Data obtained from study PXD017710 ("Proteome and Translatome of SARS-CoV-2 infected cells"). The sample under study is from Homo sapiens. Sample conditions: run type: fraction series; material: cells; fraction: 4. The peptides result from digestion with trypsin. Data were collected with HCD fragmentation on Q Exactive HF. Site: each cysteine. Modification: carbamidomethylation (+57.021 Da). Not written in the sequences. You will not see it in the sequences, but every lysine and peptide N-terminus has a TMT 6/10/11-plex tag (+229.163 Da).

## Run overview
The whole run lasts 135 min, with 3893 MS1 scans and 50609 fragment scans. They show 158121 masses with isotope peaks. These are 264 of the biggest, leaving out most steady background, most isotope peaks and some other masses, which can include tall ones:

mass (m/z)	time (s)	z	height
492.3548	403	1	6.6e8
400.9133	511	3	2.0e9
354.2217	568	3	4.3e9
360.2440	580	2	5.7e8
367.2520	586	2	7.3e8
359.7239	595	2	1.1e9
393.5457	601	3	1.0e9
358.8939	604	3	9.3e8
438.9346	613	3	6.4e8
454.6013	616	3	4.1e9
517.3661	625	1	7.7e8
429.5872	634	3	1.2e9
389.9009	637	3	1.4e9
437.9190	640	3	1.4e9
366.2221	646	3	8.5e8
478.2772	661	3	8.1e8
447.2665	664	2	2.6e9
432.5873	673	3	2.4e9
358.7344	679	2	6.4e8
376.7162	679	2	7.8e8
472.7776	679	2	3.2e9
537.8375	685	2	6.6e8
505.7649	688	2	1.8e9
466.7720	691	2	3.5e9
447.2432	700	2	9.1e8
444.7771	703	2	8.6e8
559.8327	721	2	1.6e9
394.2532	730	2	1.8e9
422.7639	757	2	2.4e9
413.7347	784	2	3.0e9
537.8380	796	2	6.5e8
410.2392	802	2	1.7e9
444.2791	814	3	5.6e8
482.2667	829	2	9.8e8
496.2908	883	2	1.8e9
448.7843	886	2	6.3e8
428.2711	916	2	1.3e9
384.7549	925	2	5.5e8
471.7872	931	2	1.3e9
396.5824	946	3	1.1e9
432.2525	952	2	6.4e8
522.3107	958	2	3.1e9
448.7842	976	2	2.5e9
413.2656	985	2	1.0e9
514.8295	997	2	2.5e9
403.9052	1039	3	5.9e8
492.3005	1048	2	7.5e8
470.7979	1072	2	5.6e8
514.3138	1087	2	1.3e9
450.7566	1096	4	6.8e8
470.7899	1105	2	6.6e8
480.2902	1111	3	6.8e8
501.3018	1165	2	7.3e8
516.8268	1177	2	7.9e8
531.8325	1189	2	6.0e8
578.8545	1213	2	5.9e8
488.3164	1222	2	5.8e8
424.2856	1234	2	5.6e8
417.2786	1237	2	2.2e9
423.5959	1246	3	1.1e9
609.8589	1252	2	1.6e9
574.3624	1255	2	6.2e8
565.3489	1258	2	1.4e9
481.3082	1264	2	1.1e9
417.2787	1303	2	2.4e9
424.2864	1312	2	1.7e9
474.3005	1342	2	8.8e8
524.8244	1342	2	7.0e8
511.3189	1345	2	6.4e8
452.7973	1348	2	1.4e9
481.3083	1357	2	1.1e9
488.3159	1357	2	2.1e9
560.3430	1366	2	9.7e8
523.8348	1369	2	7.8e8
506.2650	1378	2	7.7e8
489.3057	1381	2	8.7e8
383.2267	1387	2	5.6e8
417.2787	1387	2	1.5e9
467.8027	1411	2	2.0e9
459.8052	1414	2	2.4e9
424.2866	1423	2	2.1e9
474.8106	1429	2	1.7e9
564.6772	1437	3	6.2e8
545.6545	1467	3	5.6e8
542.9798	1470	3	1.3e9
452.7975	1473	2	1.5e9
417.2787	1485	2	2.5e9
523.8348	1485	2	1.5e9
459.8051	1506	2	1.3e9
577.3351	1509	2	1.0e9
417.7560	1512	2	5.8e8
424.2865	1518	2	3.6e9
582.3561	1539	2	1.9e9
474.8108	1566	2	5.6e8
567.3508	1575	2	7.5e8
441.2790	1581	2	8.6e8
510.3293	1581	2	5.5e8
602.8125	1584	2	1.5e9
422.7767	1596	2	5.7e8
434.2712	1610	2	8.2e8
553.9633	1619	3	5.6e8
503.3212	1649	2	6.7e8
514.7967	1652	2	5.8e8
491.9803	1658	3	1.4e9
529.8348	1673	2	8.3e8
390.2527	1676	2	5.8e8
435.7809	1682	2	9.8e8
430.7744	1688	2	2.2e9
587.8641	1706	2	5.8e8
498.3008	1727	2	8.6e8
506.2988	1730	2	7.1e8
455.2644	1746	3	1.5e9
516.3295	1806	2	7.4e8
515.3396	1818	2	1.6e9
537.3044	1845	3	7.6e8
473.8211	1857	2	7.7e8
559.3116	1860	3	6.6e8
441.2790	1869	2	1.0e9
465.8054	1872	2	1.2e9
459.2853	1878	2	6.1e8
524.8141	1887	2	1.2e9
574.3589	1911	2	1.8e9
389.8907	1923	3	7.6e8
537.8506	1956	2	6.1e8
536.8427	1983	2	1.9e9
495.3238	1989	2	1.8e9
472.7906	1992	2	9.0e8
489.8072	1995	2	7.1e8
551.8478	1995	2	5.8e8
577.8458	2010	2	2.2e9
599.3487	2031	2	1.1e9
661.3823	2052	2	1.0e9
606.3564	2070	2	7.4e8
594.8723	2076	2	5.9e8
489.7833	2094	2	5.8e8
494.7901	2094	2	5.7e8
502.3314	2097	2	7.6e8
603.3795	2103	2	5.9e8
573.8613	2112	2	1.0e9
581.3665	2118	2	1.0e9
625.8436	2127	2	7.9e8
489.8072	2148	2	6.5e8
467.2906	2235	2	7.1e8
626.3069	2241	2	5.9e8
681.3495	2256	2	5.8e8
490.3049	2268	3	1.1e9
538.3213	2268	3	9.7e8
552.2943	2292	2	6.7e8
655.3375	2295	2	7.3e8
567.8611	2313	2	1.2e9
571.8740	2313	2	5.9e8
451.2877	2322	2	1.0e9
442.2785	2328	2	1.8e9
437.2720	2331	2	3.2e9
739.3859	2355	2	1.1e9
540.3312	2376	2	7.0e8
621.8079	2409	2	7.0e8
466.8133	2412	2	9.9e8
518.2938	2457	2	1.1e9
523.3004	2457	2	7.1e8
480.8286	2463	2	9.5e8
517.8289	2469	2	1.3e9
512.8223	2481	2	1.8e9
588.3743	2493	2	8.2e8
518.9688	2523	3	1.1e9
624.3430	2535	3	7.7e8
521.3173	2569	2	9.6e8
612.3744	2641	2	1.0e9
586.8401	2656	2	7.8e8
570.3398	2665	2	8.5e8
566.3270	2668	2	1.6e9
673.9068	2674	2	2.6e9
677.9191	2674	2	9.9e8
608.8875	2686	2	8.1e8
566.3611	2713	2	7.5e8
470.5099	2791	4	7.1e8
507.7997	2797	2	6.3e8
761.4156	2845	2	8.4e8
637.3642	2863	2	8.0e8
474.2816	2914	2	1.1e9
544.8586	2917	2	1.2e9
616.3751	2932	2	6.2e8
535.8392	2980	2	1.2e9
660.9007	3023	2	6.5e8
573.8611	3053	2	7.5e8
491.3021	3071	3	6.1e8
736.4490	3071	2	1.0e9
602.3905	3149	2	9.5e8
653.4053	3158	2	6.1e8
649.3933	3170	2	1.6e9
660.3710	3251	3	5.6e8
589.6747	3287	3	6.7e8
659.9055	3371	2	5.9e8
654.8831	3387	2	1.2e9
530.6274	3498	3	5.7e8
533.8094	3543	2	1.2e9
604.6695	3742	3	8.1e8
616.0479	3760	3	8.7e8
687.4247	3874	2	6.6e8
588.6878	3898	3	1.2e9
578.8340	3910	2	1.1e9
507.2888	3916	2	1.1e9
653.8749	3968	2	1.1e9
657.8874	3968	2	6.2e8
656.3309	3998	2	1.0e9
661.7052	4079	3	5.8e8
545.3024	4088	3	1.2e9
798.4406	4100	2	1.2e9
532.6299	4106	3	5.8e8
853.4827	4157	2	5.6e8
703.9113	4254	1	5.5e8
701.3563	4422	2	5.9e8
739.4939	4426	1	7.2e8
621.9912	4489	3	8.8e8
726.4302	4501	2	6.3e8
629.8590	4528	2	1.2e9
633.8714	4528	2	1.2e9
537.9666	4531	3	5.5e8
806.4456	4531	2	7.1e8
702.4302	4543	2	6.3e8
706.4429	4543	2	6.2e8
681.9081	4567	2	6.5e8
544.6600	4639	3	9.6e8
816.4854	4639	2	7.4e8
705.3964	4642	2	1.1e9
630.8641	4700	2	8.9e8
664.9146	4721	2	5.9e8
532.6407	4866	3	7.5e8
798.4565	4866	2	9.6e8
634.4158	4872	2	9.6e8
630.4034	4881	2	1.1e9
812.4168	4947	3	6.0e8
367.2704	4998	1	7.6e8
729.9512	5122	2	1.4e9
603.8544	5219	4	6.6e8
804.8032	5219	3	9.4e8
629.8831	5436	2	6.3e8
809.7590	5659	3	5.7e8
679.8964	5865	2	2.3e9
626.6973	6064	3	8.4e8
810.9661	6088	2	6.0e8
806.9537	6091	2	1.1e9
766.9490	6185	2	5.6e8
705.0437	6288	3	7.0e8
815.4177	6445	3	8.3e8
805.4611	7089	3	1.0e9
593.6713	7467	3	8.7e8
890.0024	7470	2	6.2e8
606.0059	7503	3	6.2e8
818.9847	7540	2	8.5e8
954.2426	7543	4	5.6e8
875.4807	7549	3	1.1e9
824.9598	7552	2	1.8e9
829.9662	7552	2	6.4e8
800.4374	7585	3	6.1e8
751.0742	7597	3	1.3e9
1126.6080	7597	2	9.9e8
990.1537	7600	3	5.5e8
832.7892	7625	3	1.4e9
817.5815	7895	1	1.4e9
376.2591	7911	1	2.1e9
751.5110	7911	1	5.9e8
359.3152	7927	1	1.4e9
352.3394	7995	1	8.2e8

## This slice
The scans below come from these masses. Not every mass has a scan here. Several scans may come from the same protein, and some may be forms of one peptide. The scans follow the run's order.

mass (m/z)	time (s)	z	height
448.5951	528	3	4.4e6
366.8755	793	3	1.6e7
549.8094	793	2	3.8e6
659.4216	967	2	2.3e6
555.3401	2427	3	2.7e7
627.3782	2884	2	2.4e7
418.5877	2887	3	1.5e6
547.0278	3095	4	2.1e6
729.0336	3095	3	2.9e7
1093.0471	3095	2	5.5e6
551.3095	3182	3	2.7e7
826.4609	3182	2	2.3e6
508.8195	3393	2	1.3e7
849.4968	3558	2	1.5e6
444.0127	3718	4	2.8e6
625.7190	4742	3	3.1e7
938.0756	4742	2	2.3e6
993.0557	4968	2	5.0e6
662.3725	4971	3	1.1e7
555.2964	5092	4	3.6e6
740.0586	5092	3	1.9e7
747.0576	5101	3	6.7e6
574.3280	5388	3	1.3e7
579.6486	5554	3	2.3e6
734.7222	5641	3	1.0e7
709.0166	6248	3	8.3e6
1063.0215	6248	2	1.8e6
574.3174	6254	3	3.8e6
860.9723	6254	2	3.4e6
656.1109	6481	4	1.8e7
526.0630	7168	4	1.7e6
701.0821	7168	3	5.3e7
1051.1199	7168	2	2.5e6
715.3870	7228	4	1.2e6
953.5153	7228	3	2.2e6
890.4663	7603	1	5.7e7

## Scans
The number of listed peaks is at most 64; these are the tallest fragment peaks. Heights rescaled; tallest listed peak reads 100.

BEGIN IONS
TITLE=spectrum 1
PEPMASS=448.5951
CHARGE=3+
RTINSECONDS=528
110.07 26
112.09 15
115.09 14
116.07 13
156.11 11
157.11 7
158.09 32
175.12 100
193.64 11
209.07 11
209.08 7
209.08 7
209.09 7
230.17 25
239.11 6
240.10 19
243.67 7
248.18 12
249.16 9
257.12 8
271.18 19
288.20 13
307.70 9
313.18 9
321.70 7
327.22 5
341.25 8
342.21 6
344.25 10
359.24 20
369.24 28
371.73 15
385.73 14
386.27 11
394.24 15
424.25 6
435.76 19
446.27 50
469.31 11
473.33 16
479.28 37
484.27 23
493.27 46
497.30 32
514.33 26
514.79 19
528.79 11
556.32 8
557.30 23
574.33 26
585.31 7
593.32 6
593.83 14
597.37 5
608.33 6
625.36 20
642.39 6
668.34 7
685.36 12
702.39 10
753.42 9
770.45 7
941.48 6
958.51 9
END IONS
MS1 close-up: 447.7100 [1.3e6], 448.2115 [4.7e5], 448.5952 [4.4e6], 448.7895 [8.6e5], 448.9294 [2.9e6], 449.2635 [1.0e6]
Labelled peaks:
175.12 → y1 +R
288.20 → y2 +L
359.24 → y3 +A
446.27 → y4 +S
574.33 → y5 +Q
702.39 → y6 +Q
958.51 → y8 +QQ
386.27 → b1 +R
193.64 → b1²⁺
514.33 → b2 +Q
642.39 → b3 +Q
321.70 → b3²⁺
770.45 → b4 +Q
385.73 → b4²⁺
493.27 → b6²⁺ +QS
528.79 → b7²⁺ +A
157.11 → y1-H2O
158.09 → y1-NH3
271.18 → y2-NH3
342.21 → y3-NH3
556.32 → y5-H2O
557.30 → y5-NH3
685.36 → y6-NH3
941.48 → y8-NH3
497.30 → b2-NH3
249.16 → b2-NH3²⁺
625.36 → b3-NH3
313.18 → b3-NH3²⁺
753.42 → b4-NH3
484.27 → b6-H2O²⁺
257.12 → internal QQ
112.09 → imm R-NH3
230.17 → whole tag
Proposed sequence: RQQQQSALR
Match probability: 99%
From: Myosin-14 (MYH14, Q7Z406)

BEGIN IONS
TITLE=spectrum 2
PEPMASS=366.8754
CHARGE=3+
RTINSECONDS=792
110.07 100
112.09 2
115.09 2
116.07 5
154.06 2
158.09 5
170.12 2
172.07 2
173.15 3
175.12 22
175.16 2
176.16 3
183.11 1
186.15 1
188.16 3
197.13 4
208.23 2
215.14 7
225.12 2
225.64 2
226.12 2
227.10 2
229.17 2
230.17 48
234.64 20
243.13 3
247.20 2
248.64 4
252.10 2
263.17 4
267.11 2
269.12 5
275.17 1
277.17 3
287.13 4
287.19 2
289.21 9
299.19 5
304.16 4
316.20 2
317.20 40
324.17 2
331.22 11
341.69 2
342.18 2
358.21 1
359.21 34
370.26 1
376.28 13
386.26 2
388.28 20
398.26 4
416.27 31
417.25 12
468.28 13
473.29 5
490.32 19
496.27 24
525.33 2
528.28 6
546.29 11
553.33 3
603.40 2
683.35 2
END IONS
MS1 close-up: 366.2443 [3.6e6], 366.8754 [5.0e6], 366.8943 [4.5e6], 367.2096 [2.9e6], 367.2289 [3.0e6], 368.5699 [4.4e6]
Labelled peaks:
175.12 → y1 +R
304.16 → y2 +E
417.25 → y3 +L
546.29 → y4 +E
683.35 → y5 +H
342.18 → y5²⁺
317.20 → b1 +S
416.27 → b2 +V
553.33 → b3 +H
277.17 → b3²⁺
341.69 → b4²⁺ +E
158.09 → y1-NH3
287.13 → y2-NH3
528.28 → y4-H2O
398.26 → b2-H2O
289.21 → a1
388.28 → a2
525.33 → a3
215.14 → internal EL-CO
225.12 → internal EL-H2O
243.13 → internal EL
267.11 → internal HE
110.07 → imm H
112.09 → imm R-NH3
230.17 → whole tag
Proposed sequence: SVHELER
Match probability: 99%
From: Myosin-14 (MYH14, Q7Z406)

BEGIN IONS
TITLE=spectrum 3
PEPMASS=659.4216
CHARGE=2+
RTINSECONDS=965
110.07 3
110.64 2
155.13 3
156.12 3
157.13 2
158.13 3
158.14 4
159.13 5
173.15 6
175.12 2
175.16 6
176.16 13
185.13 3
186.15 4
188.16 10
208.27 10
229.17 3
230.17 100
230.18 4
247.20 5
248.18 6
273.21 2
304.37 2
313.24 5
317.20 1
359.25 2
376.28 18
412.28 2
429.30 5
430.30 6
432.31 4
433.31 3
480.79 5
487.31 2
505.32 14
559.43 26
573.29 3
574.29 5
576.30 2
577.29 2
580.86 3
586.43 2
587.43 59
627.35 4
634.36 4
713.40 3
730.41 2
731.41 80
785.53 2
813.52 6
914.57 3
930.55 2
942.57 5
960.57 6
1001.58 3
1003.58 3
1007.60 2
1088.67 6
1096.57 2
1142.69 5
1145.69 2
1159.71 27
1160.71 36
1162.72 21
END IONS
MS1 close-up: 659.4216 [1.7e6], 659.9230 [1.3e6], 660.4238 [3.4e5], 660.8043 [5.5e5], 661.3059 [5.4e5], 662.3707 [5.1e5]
Labelled peaks: no assignments
Proposed sequence: no reliable match

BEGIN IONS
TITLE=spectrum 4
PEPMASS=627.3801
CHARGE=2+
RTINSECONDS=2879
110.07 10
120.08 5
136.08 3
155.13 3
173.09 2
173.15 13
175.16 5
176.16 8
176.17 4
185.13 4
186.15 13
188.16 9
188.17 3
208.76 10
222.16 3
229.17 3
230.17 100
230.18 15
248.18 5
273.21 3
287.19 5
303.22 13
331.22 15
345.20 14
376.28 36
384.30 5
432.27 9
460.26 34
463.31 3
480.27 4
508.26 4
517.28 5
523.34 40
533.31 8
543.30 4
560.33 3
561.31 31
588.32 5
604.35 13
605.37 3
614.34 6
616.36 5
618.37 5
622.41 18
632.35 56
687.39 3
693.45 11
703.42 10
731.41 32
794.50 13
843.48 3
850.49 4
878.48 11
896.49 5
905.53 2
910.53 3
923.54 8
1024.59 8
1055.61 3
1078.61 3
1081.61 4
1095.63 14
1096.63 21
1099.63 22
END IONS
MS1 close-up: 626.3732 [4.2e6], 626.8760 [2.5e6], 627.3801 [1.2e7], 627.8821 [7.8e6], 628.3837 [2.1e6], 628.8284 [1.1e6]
Labelled peaks:
376.28 → y1 +K
523.34 → y2 +F
622.41 → y3 +V
693.45 → y4 +A
794.50 → y5 +T
923.54 → y6 +E
331.22 → b1 +T
460.26 → b2 +E
561.31 → b3 +T
632.35 → b4 +A
731.41 → b5 +V
878.48 → b6 +F
905.53 → y6-H2O
543.30 → b3-H2O
614.34 → b4-H2O
303.22 → a1
432.27 → a2
533.31 → a3
604.35 → a4
703.42 → a5
850.49 → a6
618.37 → precursor-H2O²⁺
173.09 → internal TA
120.08 → imm F
230.17 → whole tag
Proposed sequence: TETAVFK
Match probability: 99%
From: Serine/threonine-protein phosphatase 6 regulatory subunit 3 (PPP6R3, Q5H9R7)

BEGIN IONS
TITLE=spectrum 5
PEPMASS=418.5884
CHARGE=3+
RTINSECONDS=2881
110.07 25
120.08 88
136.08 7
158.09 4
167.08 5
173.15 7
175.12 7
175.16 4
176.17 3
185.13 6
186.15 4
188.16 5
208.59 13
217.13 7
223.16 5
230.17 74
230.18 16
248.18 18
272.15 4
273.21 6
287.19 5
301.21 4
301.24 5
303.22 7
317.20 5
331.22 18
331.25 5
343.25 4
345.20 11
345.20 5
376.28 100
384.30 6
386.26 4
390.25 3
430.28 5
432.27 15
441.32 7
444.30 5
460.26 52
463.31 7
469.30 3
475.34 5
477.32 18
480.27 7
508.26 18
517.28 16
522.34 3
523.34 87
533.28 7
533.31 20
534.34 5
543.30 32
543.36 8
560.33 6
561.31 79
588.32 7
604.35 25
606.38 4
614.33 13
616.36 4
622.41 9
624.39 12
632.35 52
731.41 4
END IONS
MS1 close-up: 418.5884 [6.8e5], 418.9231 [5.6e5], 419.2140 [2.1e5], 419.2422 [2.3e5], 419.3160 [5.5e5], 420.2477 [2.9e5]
Same neutral mass as scan 4, in a different charge state and at about the same time. Recurring here: that scan's b1, b2, b3, b4, b5, y1, y2 and y3.
Labelled peaks:
376.28 → y1 +K
523.34 → y2 +F
622.41 → y3 +V
331.22 → b1 +T
460.26 → b2 +E
561.31 → b3 +T
632.35 → b4 +A
731.41 → b5 +V
543.30 → b3-H2O
614.33 → b4-H2O
303.22 → a1
432.27 → a2
533.31 → a3
604.35 → a4
120.08 → imm F
230.17 → whole tag
Proposed sequence: TETAVFK
Match probability: 99%
From: Serine/threonine-protein phosphatase 6 regulatory subunit 3 (PPP6R3, Q5H9R7)

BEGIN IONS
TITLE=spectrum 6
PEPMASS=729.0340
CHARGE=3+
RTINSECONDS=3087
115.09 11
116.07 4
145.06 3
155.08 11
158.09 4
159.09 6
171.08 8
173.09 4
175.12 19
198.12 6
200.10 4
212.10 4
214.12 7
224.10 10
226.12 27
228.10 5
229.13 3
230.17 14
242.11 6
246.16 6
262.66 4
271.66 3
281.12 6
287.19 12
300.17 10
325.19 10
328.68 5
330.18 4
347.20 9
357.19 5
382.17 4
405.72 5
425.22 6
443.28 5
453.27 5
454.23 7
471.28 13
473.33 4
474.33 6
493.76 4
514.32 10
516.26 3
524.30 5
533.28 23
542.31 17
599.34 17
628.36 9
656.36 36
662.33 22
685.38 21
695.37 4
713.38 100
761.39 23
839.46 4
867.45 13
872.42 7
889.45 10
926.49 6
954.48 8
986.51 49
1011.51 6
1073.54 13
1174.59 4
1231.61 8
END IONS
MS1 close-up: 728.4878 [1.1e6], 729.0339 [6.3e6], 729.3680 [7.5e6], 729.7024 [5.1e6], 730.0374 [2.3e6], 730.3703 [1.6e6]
Labelled peaks:
175.12 → y1 +R
246.16 → y2 +A
347.20 → y3 +T
533.28 → y4 +W
662.33 → y5 +E
761.39 → y6 +V
889.45 → y7 +Q
986.51 → y8 +P
493.76 → y8²⁺
1073.54 → y9 +S
1174.59 → y10 +T
1231.61 → y11 +G
287.19 → b1 +G
471.28 → b3 +PS
542.31 → b4 +A
599.34 → b5 +G
656.36 → b6 +G
713.38 → b7 +G
867.45 → b9 +PG
954.48 → b10 +S
1011.51 → b11 +G
158.09 → y1-NH3
229.13 → y2-NH3
330.18 → y3-NH3
516.26 → y4-NH3
872.42 → y7-NH3
453.27 → b3-H2O
524.30 → b4-H2O
695.37 → b7-H2O
443.28 → a3
514.32 → a4
628.36 → a6
685.38 → a7
839.46 → a9
926.49 → a10
145.06 → internal GS
155.08 → internal GP
173.09 → internal TA
198.12 → internal PQ-CO
212.10 → internal GGP
224.10 → internal PGS-H2O
226.12 → internal PQ
242.11 → internal PGS
325.19 → internal PQV
454.23 → internal PQVE
159.09 → imm W
230.17 → whole tag
Proposed sequence: GPSAGGGPGSGTSPQVEWTAR
Match probability: 99%
From: Myosin-14 (MYH14, Q7Z406)

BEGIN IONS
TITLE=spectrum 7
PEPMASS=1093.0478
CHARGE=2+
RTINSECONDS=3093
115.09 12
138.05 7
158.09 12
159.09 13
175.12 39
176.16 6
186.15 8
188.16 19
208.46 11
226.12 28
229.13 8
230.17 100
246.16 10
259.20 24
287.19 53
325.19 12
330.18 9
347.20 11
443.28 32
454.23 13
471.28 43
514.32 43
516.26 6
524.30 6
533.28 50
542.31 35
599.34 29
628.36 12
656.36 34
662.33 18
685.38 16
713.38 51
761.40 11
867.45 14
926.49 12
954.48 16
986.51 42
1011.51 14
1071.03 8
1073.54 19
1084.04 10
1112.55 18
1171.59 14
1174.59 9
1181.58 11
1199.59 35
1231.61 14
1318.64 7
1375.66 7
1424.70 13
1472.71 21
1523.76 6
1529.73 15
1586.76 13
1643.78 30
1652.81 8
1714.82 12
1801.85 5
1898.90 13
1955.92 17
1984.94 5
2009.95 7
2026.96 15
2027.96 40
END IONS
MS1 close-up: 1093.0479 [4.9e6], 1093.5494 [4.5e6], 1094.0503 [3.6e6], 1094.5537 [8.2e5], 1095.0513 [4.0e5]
Same neutral mass as scan 6, in a different charge state and at about the same time. Shared peaks include scan 6's y3, y4, y5, y6, y8, y9, y10 and y11.
Labelled peaks:
175.12 → y1 +R
246.16 → y2 +A
347.20 → y3 +T
533.28 → y4 +W
662.33 → y5 +E
761.40 → y6 +V
986.51 → y8 +PQ
1073.54 → y9 +S
1174.59 → y10 +T
1231.61 → y11 +G
1318.64 → y12 +S
1375.66 → y13 +G
1472.71 → y14 +P
1529.73 → y15 +G
1586.76 → y16 +G
1643.78 → y17 +G
1714.82 → y18 +A
1801.85 → y19 +S
1898.90 → y20 +P
287.19 → b1 +G
471.28 → b3 +PS
542.31 → b4 +A
599.34 → b5 +G
656.36 → b6 +G
713.38 → b7 +G
867.45 → b9 +PG
954.48 → b10 +S
1011.51 → b11 +G
1112.55 → b12 +T
1199.59 → b13 +S
1424.70 → b15 +PQ
1523.76 → b16 +V
1652.81 → b17 +E
158.09 → y1-NH3
229.13 → y2-NH3
330.18 → y3-NH3
516.26 → y4-NH3
524.30 → b4-H2O
1181.58 → b13-H2O
259.20 → a1
443.28 → a3
514.32 → a4
628.36 → a6
685.38 → a7
926.49 → a10
1171.59 → a13
1084.04 → precursor-H2O²⁺
226.12 → internal PQ
325.19 → internal PQV
454.23 → internal PQVE
159.09 → imm W
230.17 → whole tag
Proposed sequence: GPSAGGGPGSGTSPQVEWTAR
Match probability: 99%
From: Myosin-14 (MYH14, Q7Z406)

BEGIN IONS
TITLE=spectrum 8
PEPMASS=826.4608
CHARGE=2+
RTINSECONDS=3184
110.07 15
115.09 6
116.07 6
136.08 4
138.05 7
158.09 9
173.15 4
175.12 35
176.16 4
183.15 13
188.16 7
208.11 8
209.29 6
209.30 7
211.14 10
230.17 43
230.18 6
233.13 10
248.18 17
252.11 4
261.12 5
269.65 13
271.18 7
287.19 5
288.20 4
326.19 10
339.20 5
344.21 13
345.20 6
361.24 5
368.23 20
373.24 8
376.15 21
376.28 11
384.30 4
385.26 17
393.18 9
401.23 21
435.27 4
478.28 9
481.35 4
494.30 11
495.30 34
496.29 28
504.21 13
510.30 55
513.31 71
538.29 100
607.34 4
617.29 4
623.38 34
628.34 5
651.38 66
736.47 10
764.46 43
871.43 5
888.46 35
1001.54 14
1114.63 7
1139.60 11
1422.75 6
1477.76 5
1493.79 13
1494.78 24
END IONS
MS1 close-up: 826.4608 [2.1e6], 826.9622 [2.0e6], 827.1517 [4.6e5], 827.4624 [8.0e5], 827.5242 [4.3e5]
Labelled peaks:
175.12 → y1 +R
288.20 → y2 +L
385.26 → y3 +P
513.31 → y4 +Q
628.34 → y5 +D
888.46 → y7 +PY
1001.54 → y8 +L
1114.63 → y9 +I
287.19 → b1 +G
344.21 → b2 +G
401.23 → b3 +G
538.29 → b4 +H
651.38 → b5 +I
764.46 → b6 +L
1139.60 → b9 +PYD
158.09 → y1-NH3
271.18 → y2-NH3
368.23 → y3-NH3
495.30 → y4-H2O
496.29 → y4-NH3
871.43 → y7-NH3
373.24 → a3
510.30 → a4
623.38 → a5
736.47 → a6
183.15 → internal LP-CO
211.14 → internal LP
233.13 → internal PY-CO
252.11 → internal GGH
261.12 → internal PY
339.20 → internal QPL
376.15 → internal PYD
504.21 → internal PYDQ
110.07 → imm H
136.08 → imm Y
230.17 → whole tag
Proposed sequence: GGGHILPYDQPLR
Match probability: 99%
From: Probable serine carboxypeptidase CPVL (CPVL, Q9H3G5)

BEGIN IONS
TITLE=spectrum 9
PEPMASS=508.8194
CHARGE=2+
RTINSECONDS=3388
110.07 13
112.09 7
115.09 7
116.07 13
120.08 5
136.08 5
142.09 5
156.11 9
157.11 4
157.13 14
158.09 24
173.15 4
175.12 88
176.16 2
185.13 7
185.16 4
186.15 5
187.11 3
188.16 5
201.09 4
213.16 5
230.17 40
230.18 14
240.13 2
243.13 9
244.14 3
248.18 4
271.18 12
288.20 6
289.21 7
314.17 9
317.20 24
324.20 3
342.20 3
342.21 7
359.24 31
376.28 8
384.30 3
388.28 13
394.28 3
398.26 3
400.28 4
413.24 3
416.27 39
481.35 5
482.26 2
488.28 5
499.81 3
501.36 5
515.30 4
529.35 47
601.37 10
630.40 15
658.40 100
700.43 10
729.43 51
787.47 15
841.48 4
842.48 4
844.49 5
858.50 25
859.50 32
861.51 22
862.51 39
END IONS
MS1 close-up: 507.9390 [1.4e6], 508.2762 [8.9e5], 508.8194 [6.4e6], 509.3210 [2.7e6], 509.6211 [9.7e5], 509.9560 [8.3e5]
Labelled peaks:
175.12 → y1 +R
288.20 → y2 +I
359.24 → y3 +A
488.28 → y4 +E
601.37 → y5 +L
700.43 → y6 +V
317.20 → b1 +S
416.27 → b2 +V
529.35 → b3 +L
658.40 → b4 +E
729.43 → b5 +A
157.11 → y1-H2O
158.09 → y1-NH3
271.18 → y2-NH3
342.21 → y3-NH3
398.26 → b2-H2O
289.21 → a1
388.28 → a2
501.36 → a3
630.40 → a4
499.81 → precursor-H2O²⁺
157.13 → internal AI-CO
185.13 → internal AI
185.16 → internal VL-CO
201.09 → internal EA
213.16 → internal VL
243.13 → internal LE
314.17 → internal LEA
342.20 → internal VLE
413.24 → internal VLEA
112.09 → imm R-NH3
230.17 → whole tag
Proposed sequence: SVLEAIR
Match probability: 95%
From: Serine/threonine-protein phosphatase 6 regulatory subunit 3 (PPP6R3, Q5H9R7) (or a close relative)

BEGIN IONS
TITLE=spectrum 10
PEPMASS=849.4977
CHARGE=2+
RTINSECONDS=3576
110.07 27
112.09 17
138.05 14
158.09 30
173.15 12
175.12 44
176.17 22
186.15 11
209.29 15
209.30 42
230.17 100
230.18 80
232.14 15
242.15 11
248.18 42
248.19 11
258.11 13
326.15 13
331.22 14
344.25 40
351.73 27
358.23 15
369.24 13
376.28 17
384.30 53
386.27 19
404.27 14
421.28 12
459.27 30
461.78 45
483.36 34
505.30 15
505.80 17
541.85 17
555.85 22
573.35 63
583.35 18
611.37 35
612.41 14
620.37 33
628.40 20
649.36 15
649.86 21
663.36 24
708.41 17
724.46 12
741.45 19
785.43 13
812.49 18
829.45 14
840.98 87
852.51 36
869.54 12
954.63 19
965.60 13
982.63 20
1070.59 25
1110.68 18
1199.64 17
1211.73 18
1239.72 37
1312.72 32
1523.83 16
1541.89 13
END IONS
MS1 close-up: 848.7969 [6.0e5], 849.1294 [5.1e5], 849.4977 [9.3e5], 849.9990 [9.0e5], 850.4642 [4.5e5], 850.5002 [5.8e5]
Labelled peaks:
175.12 → y1 +R
232.14 → y2 +G
459.27 → y4 +VQ
829.45 → y7 +LQE
1070.59 → y9 +LQ
1199.64 → y10 +E
1312.72 → y11 +L
386.27 → b1 +R
628.40 → b3 +LE
869.54 → b5 +LQ
982.63 → b6 +L
1110.68 → b7 +Q
555.85 → b7²⁺
1239.72 → b8 +E
620.37 → b8²⁺
158.09 → y1-NH3
611.37 → b3-NH3
724.46 → b4-NH3
852.51 → b5-NH3
965.60 → b6-NH3
954.63 → a6
1211.73 → a8
840.98 → precursor-NH3²⁺
112.09 → imm R-NH3
230.17 → whole tag
Proposed sequence: RLELQLQEVQGR
Match probability: 99%
From: Myosin-14 (MYH14, Q7Z406)

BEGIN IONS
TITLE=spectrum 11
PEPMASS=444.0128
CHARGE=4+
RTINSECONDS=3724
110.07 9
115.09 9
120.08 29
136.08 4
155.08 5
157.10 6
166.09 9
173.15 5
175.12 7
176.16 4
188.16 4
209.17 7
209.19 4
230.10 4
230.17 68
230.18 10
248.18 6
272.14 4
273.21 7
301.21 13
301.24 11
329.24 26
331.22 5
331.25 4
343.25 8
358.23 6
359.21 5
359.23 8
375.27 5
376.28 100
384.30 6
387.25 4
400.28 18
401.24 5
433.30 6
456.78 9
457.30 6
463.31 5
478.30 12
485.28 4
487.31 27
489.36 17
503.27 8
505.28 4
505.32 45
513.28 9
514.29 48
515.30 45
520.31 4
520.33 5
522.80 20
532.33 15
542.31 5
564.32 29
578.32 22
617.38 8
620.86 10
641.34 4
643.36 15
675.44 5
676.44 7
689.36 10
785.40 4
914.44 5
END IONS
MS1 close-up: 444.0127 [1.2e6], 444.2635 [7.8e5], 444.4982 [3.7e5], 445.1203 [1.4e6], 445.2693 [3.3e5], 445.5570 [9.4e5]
Labelled peaks:
376.28 → y1 +K
505.32 → y2 +E
329.24 → b1 +V
400.28 → b2 +A
515.30 → b3 +D
643.36 → b4 +Q
456.78 → b6²⁺ +LR
514.29 → b7²⁺ +D
578.32 → b8²⁺ +Q
620.86 → y8-H2O²⁺
505.28 → b7-H2O²⁺
301.24 → a1
487.31 → a3
272.14 → internal RD
513.28 → internal DQLR
230.17 → whole tag
Proposed sequence: VADQLRDQLEK
Match probability: 99%
From: Myosin-14 (MYH14, Q7Z406)

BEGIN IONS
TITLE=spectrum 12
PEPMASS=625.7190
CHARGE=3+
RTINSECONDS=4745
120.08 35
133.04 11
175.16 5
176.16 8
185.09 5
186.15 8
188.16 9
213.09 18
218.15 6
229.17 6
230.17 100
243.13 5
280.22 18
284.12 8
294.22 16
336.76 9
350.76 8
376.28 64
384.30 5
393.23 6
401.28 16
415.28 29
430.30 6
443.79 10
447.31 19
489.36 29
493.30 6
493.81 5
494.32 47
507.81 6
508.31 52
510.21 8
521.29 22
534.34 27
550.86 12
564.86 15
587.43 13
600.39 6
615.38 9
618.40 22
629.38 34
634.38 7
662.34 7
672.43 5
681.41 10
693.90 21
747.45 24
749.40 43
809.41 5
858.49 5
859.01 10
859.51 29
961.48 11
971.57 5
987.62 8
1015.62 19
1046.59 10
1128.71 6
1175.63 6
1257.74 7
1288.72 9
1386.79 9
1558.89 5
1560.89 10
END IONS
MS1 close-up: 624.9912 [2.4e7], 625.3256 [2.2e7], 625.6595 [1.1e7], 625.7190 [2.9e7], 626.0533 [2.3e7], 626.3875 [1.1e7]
Labelled peaks:
376.28 → y1 +K
489.36 → y2 +L
618.40 → y3 +E
747.45 → y4 +E
1046.59 → y7 +GEL
1175.63 → y8 +E
1288.72 → y9 +L
587.43 → b1 +K
294.22 → b1²⁺
350.76 → b2²⁺ +L
415.28 → b3²⁺ +E
443.79 → b4²⁺ +G
1015.62 → b5 +E
508.31 → b5²⁺
1128.71 → b6 +L
564.86 → b6²⁺
1257.74 → b7 +E
629.38 → b7²⁺
1386.79 → b8 +E
693.90 → b8²⁺
600.39 → y3-H2O
971.57 → y6-H2O
987.62 → a5
243.13 → internal LE
230.17 → whole tag
Proposed sequence: KLEGELEELK
Match probability: 99%
From: Myosin-14 (MYH14, Q7Z406)
Likely co-fragmented peptide: YQIDPDACFSAK, 3+, precursor 624.99. Ions: y2 447.31, b2 521.29, y3 534.34, b3 634.38, y4 681.41, b4 749.40, b6 961.48

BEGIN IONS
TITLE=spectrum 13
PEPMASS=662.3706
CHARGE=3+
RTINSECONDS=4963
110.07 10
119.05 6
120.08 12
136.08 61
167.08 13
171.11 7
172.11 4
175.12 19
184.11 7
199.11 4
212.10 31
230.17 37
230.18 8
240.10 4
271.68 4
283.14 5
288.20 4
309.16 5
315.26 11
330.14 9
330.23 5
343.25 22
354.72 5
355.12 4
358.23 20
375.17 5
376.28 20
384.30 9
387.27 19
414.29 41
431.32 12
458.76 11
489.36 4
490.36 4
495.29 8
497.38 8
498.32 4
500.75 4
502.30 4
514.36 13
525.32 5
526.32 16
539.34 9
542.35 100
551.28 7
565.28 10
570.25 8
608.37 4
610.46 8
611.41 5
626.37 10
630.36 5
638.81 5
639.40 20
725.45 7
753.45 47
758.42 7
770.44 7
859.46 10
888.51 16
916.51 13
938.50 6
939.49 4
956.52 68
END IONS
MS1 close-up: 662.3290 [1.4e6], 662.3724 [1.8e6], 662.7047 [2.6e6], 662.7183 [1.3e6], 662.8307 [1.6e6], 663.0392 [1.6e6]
Labelled peaks:
175.12 → y1 +R
288.20 → y2 +L
387.27 → y3 +V
502.30 → y4 +D
630.36 → y5 +Q
758.42 → y6 +Q
859.46 → y7 +T
956.52 → y8 +P
343.25 → b1 +I
414.29 → b2 +A
542.35 → b3 +Q
639.40 → b4 +P
753.45 → b5 +N
916.51 → b6 +Y
938.50 → y8-H2O
939.49 → y8-NH3
525.32 → b3-NH3
315.26 → a1
514.36 → a3
611.41 → a4
725.45 → a5
888.51 → a6
171.11 → internal PT-CO
184.11 → internal PN-CO
199.11 → internal PT
212.10 → internal PN
375.17 → internal PNY
570.25 → internal PTQQD
136.08 → imm Y
230.17 → whole tag
Proposed sequence: IAQPNYIPTQQDVLR
Match probability: 99%
From: Guanine nucleotide-binding protein G(i) subunit alpha-1 (GNAI1, P63096)

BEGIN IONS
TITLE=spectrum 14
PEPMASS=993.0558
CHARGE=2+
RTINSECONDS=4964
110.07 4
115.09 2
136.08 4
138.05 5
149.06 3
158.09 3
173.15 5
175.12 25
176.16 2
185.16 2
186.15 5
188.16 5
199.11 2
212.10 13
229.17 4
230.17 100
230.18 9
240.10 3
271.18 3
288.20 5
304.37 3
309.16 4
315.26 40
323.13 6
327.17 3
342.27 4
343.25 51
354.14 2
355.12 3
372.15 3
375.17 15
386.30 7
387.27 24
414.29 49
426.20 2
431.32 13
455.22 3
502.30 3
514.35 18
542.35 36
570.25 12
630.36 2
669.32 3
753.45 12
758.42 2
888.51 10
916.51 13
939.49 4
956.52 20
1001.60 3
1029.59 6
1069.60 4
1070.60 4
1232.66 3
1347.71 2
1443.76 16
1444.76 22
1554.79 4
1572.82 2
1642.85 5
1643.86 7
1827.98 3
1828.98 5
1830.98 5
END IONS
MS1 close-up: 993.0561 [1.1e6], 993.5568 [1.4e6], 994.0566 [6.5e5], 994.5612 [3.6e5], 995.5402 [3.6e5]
Same neutral mass as scan 13, in a different charge state and at about the same time. Shared peaks include that scan's b6, y1, y2, y3, y4, y5, y6 and y8.
Labelled peaks:
175.12 → y1 +R
288.20 → y2 +L
387.27 → y3 +V
502.30 → y4 +D
630.36 → y5 +Q
758.42 → y6 +Q
956.52 → y8 +PT
1069.60 → y9 +I
1232.66 → y10 +Y
1443.76 → y12 +PN
1642.85 → y14 +AQ
343.25 → b1 +I
414.29 → b2 +A
542.35 → b3 +Q
753.45 → b5 +PN
916.51 → b6 +Y
1029.59 → b7 +I
158.09 → y1-NH3
271.18 → y2-NH3
939.49 → y8-NH3
1554.79 → y13-NH3
315.26 → a1
386.30 → a2
514.35 → a3
888.51 → a6
1001.60 → a7
199.11 → internal PT
212.10 → internal PN
309.16 → internal PTQ-H2O
327.17 → internal PTQ
372.15 → internal QQD
375.17 → internal PNY
455.22 → internal PTQQ
570.25 → internal PTQQD
669.32 → internal PTQQDV
136.08 → imm Y
230.17 → whole tag
1070.60 → y9 M+1
1444.76 → y12 M+1
1643.86 → y14 M+1
Proposed sequence: IAQPNYIPTQQDVLR
Match probability: 99%
From: Guanine nucleotide-binding protein G(i) subunit alpha-1 (GNAI1, P63096)

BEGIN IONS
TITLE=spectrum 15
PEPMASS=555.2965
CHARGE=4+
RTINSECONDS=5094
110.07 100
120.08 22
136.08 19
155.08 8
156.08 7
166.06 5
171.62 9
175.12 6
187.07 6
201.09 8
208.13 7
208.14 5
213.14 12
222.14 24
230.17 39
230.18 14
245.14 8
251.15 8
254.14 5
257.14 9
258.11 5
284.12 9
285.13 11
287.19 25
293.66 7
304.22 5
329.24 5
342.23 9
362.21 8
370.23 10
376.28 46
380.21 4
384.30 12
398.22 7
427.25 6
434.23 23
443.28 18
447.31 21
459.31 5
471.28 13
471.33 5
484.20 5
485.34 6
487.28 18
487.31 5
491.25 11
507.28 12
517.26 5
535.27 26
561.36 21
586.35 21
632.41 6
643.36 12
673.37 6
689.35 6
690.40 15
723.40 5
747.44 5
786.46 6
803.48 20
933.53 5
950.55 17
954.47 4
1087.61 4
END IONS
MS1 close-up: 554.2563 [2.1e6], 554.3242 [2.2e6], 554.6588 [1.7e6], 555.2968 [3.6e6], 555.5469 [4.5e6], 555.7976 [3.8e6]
Labelled peaks:
376.28 → y1 +K
447.31 → y2 +A
561.36 → y3 +N
690.40 → y4 +E
803.48 → y5 +L
950.55 → y6 +F
1087.61 → y7 +H
287.19 → b1 +G
434.23 → b2 +M[+15.9949]
535.27 → b3 +T
689.35 → b5 +PG
673.37 → y4-NH3
786.46 → y5-NH3
933.53 → y6-NH3
370.23 → b2-CH4SO
471.28 → b3-CH4SO
517.26 → b3-H2O
954.47 → b8-CH4SO
507.28 → a3
155.08 → internal PG
187.07 → internal GE
201.09 → internal EA
251.15 → internal IH
257.14 → internal HF-CO
258.11 → internal GEA
284.12 → internal PGE
285.13 → internal HF
398.22 → internal IHF
484.20 → internal PGEAE
110.07 → imm H
120.08 → imm F
230.17 → whole tag
Proposed sequence: GM[+15.9949]TPGEAEIHFLENAK
Match probability: 99%
From: Band 4.1-like protein 1 (EPB41L1, Q9H4G0)

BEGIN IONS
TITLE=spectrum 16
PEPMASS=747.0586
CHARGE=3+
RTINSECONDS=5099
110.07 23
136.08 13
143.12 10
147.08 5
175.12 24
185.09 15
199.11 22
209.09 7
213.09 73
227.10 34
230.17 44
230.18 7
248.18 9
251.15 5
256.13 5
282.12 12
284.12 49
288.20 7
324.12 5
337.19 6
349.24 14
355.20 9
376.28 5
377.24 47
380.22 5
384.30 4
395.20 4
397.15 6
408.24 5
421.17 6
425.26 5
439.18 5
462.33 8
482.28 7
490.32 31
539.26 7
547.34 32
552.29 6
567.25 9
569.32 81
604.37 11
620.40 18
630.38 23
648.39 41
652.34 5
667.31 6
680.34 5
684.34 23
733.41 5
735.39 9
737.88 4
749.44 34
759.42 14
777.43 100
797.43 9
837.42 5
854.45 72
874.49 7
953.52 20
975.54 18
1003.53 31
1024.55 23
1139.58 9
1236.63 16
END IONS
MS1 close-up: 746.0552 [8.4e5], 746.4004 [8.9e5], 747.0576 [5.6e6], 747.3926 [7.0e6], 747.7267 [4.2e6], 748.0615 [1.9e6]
Labelled peaks:
175.12 → y1 +R
288.20 → y2 +I
425.26 → y3 +H
482.28 → y4 +G
569.32 → y5 +S
684.34 → y6 +D
797.43 → y7 +L
854.45 → y8 +G
953.52 → y9 +V
1024.55 → y10 +A
1139.58 → y11 +D
1236.63 → y12 +P
377.24 → b1 +F
490.32 → b2 +L
547.34 → b3 +G
648.39 → b4 +T
777.43 → b5 +E
874.49 → b6 +P
1003.53 → b7 +E
408.24 → y3-NH3
552.29 → y5-NH3
667.31 → y6-NH3
837.42 → y8-NH3
630.38 → b4-H2O
759.42 → b5-H2O
349.24 → a1
462.33 → a2
620.40 → a4
749.44 → a5
975.54 → a7
185.09 → internal PD-CO
199.11 → internal EP-CO
209.09 → internal EP-H2O
213.09 → internal PD
227.10 → internal EP
251.15 → internal HI
282.12 → internal SGH
284.12 → internal PDA
395.20 → internal SGHI
397.15 → internal DSGH
439.18 → internal PEPD
110.07 → imm H
230.17 → whole tag
Proposed sequence: FLGTEPEPDAVGLDSGHIR
Match probability: 99%
From: Thiosulfate sulfurtransferase (TST, Q16762)

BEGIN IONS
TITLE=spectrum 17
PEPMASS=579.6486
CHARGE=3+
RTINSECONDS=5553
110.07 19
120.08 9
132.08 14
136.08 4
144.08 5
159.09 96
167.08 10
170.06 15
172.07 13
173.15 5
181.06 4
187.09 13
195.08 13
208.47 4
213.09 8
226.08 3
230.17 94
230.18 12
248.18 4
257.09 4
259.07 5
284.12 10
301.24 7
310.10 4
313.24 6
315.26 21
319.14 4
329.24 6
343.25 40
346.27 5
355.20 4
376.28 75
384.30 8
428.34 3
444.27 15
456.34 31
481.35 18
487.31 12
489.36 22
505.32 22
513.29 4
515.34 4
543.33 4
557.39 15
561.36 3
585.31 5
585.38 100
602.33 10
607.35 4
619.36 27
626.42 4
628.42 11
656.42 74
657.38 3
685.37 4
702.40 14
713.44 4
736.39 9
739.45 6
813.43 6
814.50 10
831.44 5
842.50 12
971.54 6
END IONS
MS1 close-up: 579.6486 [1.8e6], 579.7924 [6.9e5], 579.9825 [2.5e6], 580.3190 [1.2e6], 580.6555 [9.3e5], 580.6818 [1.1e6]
Labelled peaks:
376.28 → y1 +K
505.32 → y2 +E
619.36 → y3 +N
343.25 → b1 +I
456.34 → b2 +L
585.38 → b3 +E
656.42 → b4 +A
842.50 → b5 +W
971.54 → b6 +E
487.31 → y2-H2O
602.33 → y3-NH3
702.40 → y4-CH4SO
831.44 → y5-CH4SO
315.26 → a1
428.34 → a2
557.39 → a3
628.42 → a4
814.50 → a5
159.09 → imm W
230.17 → whole tag
Proposed sequence: ILEAWEM[+15.9949]NEK
Match probability: 99%
From: Serine/threonine-protein phosphatase 6 regulatory subunit 3 (PPP6R3, Q5H9R7)

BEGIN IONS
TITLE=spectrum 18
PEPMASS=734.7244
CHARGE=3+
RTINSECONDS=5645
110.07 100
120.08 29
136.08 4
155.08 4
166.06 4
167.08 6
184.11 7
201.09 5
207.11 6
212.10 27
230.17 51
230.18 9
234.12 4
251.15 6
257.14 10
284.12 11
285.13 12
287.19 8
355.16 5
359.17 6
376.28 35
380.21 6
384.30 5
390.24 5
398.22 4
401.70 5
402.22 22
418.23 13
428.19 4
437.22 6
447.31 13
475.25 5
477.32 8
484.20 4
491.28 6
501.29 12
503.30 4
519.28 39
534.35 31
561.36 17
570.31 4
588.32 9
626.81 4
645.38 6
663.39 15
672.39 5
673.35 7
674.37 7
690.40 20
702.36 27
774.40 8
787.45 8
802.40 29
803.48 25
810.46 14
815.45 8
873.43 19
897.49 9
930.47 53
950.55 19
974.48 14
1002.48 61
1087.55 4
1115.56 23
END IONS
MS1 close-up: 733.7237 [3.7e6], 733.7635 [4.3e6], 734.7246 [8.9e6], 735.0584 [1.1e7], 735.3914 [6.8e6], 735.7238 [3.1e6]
Against scan 15, the neutral mass is about 16.01 Da lighter. The peaks in common include scan 15's b1, y1, y2, y3, y4, y5 and y6. Shifted by that mass: that scan's b2 to 418.23, b3 to 519.28, b5 to 673.35.
Labelled peaks:
376.28 → y1 +K
447.31 → y2 +A
561.36 → y3 +N
690.40 → y4 +E
803.48 → y5 +L
950.55 → y6 +F
287.19 → b1 +G
418.23 → b2 +M
519.28 → b3 +T
673.35 → b5 +PG
802.40 → b6 +E
873.43 → b7 +A
1002.48 → b8 +E
1115.56 → b9 +I
626.81 → b10²⁺ +H
672.39 → y4-H2O
390.24 → a2
491.28 → a3
774.40 → a6
974.48 → a8
155.08 → internal PG
201.09 → internal EA
251.15 → internal IH
257.14 → internal HF-CO
284.12 → internal PGE
285.13 → internal HF
355.16 → internal PGEA
398.22 → internal IHF
484.20 → internal PGEAE
110.07 → imm H
120.08 → imm F
230.17 → whole tag
Proposed sequence: GMTPGEAEIHFLENAK
Match probability: 99%
From: Band 4.1-like protein 1 (EPB41L1, Q9H4G0)

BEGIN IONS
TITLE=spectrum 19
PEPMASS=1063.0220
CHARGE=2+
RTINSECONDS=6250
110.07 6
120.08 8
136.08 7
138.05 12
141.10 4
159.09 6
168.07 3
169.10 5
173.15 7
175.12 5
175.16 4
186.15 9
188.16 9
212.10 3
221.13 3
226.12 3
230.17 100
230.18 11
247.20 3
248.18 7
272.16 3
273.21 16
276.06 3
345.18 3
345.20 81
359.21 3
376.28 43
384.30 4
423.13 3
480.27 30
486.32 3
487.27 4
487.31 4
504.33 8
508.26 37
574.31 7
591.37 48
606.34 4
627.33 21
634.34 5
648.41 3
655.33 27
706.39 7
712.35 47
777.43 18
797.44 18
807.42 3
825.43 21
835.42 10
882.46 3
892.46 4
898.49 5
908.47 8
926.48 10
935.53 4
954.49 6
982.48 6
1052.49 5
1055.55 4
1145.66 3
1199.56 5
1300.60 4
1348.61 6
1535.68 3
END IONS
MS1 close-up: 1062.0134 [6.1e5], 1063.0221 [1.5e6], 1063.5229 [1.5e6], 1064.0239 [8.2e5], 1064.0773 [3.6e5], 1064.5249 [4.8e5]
Labelled peaks:
376.28 → y1 +K
504.33 → y2 +Q
591.37 → y3 +S
706.39 → y4 +D
777.43 → y5 +A
892.46 → y6 +D
1052.49 → y7 +C
1199.56 → y8 +F
1300.60 → y9 +T
345.20 → b1 +D
508.26 → b2 +Y
655.33 → b3 +F
712.35 → b4 +G
825.43 → b5 +L
926.48 → b6 +T
1348.61 → b9 +FCD
486.32 → y2-H2O
487.31 → y2-NH3
807.42 → b5-H2O
908.47 → b6-H2O
1055.55 → b7-H2O
480.27 → a2
627.33 → a3
797.44 → a5
898.49 → a6
272.16 → internal GLT
276.06 → internal CD
423.13 → internal FCD
120.08 → imm F
136.08 → imm Y
230.17 → whole tag
Proposed sequence: DYFGLTFCDADSQK
Match probability: 99%
From: Band 4.1-like protein 1 (EPB41L1, Q9H4G0)

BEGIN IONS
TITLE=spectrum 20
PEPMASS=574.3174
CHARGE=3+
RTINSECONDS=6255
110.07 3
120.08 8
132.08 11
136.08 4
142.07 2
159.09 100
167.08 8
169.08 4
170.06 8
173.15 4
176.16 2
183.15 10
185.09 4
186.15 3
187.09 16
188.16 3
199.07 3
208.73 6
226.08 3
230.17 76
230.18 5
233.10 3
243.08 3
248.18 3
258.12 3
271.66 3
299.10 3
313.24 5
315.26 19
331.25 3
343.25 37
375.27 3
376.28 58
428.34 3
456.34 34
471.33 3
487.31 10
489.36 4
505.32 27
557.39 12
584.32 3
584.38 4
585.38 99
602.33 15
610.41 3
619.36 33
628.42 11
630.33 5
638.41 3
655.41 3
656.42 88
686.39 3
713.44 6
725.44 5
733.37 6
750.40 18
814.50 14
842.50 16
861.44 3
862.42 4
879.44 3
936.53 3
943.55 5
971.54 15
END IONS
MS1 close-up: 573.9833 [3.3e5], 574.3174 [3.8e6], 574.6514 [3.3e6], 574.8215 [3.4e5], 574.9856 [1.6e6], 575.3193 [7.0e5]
Relative to scan 17, the neutral mass is about 15.99 Da lighter. The peaks in common include scan 17's b2, b3, b4, b5, b6, y1, y2 and y3.
Labelled peaks:
376.28 → y1 +K
505.32 → y2 +E
619.36 → y3 +N
750.40 → y4 +M
879.44 → y5 +E
343.25 → b1 +I
456.34 → b2 +L
585.38 → b3 +E
656.42 → b4 +A
842.50 → b5 +W
971.54 → b6 +E
487.31 → y2-H2O
602.33 → y3-NH3
733.37 → y4-NH3
861.44 → y5-H2O
862.42 → y5-NH3
638.41 → b4-H2O
315.26 → a1
428.34 → a2
557.39 → a3
628.42 → a4
814.50 → a5
943.55 → a6
258.12 → internal AW
159.09 → imm W
230.17 → whole tag
Proposed sequence: ILEAWEMNEK
Match probability: 99%
From: Serine/threonine-protein phosphatase 6 regulatory subunit 3 (PPP6R3, Q5H9R7)

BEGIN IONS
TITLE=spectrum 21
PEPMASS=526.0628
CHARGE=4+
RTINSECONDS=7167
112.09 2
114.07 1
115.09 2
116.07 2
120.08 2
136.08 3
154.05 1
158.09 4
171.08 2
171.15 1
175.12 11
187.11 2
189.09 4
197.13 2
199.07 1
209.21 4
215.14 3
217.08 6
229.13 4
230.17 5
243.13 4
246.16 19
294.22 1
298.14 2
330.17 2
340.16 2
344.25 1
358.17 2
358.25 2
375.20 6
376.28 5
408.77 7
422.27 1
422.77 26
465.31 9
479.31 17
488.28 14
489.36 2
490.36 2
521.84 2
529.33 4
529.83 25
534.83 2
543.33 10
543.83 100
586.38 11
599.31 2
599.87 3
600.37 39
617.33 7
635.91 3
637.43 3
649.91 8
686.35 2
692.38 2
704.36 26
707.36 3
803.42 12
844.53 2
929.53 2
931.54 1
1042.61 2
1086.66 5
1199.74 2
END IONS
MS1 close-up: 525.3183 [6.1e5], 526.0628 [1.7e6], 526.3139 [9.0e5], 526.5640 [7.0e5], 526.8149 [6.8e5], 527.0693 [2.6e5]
Labelled peaks:
175.12 → y1 +R
246.16 → y2 +A
375.20 → y3 +E
488.28 → y4 +L
617.33 → y5 +E
704.36 → y6 +S
803.42 → y7 +V
294.22 → b1²⁺ +K
358.25 → b2²⁺ +Q
844.53 → b3 +E
422.77 → b3²⁺
479.31 → b4²⁺ +L
1086.66 → b5 +E
543.83 → b5²⁺
1199.74 → b6 +L
600.37 → b6²⁺
649.91 → b7²⁺ +V
158.09 → y1-NH3
229.13 → y2-NH3
358.17 → y3-NH3
599.31 → y5-H2O
686.35 → y6-H2O
534.83 → b5-H2O²⁺
187.11 → internal VS
189.09 → internal SE-CO
199.07 → internal SE-H2O
215.14 → internal EL-CO
217.08 → internal SE
243.13 → internal EL
330.17 → internal SEL
112.09 → imm R-NH3
230.17 → whole tag
Proposed sequence: KQELELVVSELEAR
Match probability: 99%
From: Myosin-14 (MYH14, Q7Z406)

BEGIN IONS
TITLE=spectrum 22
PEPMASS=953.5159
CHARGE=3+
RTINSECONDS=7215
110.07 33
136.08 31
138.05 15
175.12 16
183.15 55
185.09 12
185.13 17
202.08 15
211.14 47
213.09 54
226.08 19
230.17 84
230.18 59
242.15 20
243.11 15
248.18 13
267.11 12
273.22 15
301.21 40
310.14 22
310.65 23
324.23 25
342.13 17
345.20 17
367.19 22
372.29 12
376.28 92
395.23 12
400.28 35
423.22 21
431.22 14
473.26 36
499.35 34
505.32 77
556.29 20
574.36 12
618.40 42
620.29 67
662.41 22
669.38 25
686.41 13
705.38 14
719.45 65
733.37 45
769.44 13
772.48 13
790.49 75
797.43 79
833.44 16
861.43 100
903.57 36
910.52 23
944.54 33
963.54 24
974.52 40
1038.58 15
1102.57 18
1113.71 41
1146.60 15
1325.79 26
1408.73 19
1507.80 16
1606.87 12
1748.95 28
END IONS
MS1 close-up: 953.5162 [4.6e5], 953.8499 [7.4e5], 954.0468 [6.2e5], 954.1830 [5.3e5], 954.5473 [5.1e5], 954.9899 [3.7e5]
Labelled peaks:
376.28 → y1 +K
505.32 → y2 +E
618.40 → y3 +L
719.45 → y4 +T
790.49 → y5 +A
903.57 → y6 +L
1113.71 → y8 +PL
1325.79 → y10 +PD
345.20 → b1 +D
473.26 → b2 +Q
620.29 → b3 +M[+15.9949]
733.37 → b4 +L
861.43 → b5 +Q
974.52 → b6 +I
1102.57 → b7 +Q
772.48 → y5-H2O
769.44 → y12-H2O²⁺
556.29 → b3-CH4SO
669.38 → b4-CH4SO
797.43 → b5-CH4SO
910.52 → b6-CH4SO
1038.58 → b7-CH4SO
705.38 → a4
833.44 → a5
183.15 → internal PL-CO
185.09 → internal PD-CO
185.13 → internal LA
202.08 → internal NS
211.14 → internal PL
213.09 → internal PD
242.15 → internal LQ
243.11 → internal QN
310.14 → internal PDP
324.23 → internal PLL
342.13 → internal EPD
423.22 → internal PDPL
230.17 → whole tag
Proposed sequence: DQM[+15.9949]LQIQNSTEPDPLLATLEK
Match probability: 99%
From: Serine/threonine-protein phosphatase 6 regulatory subunit 3 (PPP6R3, Q5H9R7)

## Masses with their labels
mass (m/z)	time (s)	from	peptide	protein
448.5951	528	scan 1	RQQQQSALR	MYH14
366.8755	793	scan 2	SVHELER	MYH14
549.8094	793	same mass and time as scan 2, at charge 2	SVHELER	MYH14
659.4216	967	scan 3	no label	-
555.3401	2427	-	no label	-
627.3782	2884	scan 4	TETAVFK	PPP6R3
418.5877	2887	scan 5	TETAVFK	PPP6R3
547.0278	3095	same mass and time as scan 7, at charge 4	GPSAGGGPGSGTSPQVEWTAR	MYH14
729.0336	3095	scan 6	GPSAGGGPGSGTSPQVEWTAR	MYH14
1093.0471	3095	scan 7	GPSAGGGPGSGTSPQVEWTAR	MYH14
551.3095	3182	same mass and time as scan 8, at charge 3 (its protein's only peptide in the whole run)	GGGHILPYDQPLR	CPVL (rests on one peptide)
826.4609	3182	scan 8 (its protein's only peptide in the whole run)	GGGHILPYDQPLR	CPVL (rests on one peptide)
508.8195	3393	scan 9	SVLEAIR	PPP6R3 (or a close relative)
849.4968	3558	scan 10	RLELQLQEVQGR	MYH14
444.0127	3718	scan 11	VADQLRDQLEK	MYH14
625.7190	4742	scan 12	KLEGELEELK	MYH14
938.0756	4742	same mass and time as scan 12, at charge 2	KLEGELEELK	MYH14
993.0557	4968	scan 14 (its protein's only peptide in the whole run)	IAQPNYIPTQQDVLR	GNAI1 (rests on one peptide)
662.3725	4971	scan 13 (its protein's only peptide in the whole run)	IAQPNYIPTQQDVLR	GNAI1 (rests on one peptide)
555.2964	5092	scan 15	GM[+15.9949]TPGEAEIHFLENAK	EPB41L1
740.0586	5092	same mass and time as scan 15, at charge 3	GM[+15.9949]TPGEAEIHFLENAK	EPB41L1
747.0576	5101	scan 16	FLGTEPEPDAVGLDSGHIR	TST
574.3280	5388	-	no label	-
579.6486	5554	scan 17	ILEAWEM[+15.9949]NEK	PPP6R3
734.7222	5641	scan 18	GMTPGEAEIHFLENAK	EPB41L1
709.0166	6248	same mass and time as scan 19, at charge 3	DYFGLTFCDADSQK	EPB41L1
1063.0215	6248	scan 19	DYFGLTFCDADSQK	EPB41L1
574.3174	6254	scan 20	ILEAWEMNEK	PPP6R3
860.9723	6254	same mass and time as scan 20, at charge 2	ILEAWEMNEK	PPP6R3
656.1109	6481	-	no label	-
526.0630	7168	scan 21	KQELELVVSELEAR	MYH14
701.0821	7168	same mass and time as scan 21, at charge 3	KQELELVVSELEAR	MYH14
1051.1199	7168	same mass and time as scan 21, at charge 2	KQELELVVSELEAR	MYH14
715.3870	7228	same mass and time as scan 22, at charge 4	DQM[+15.9949]LQIQNSTEPDPLLATLEK	PPP6R3
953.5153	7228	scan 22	DQM[+15.9949]LQIQNSTEPDPLLATLEK	PPP6R3
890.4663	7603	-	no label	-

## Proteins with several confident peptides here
- Scans 1, 2, 6, 7, 10, 11, 12 and 21: 7 peptides of Myosin-14 (MYH14, Q7Z406). These scans cover residues 33-53, 826-834, 934-947, 1273-1284, 1543-1549, 1638-1647 and 1881-1891 of its 1995 residues.
- Scans 4, 5, 9, 17, 20 and 22: 4 peptides of Serine/threonine-protein phosphatase 6 regulatory subunit 3 (PPP6R3, Q5H9R7). These scans cover residues 224-244, 304-310, 437-446 and 810-816 of its 873 residues. 1 of the peptides could also come from a close relative.
- Scans 15, 18 and 19: 2 peptides of Band 4.1-like protein 1 (EPB41L1, Q9H4G0). These scans cover residues 136-149 and 263-278 of its 881 residues.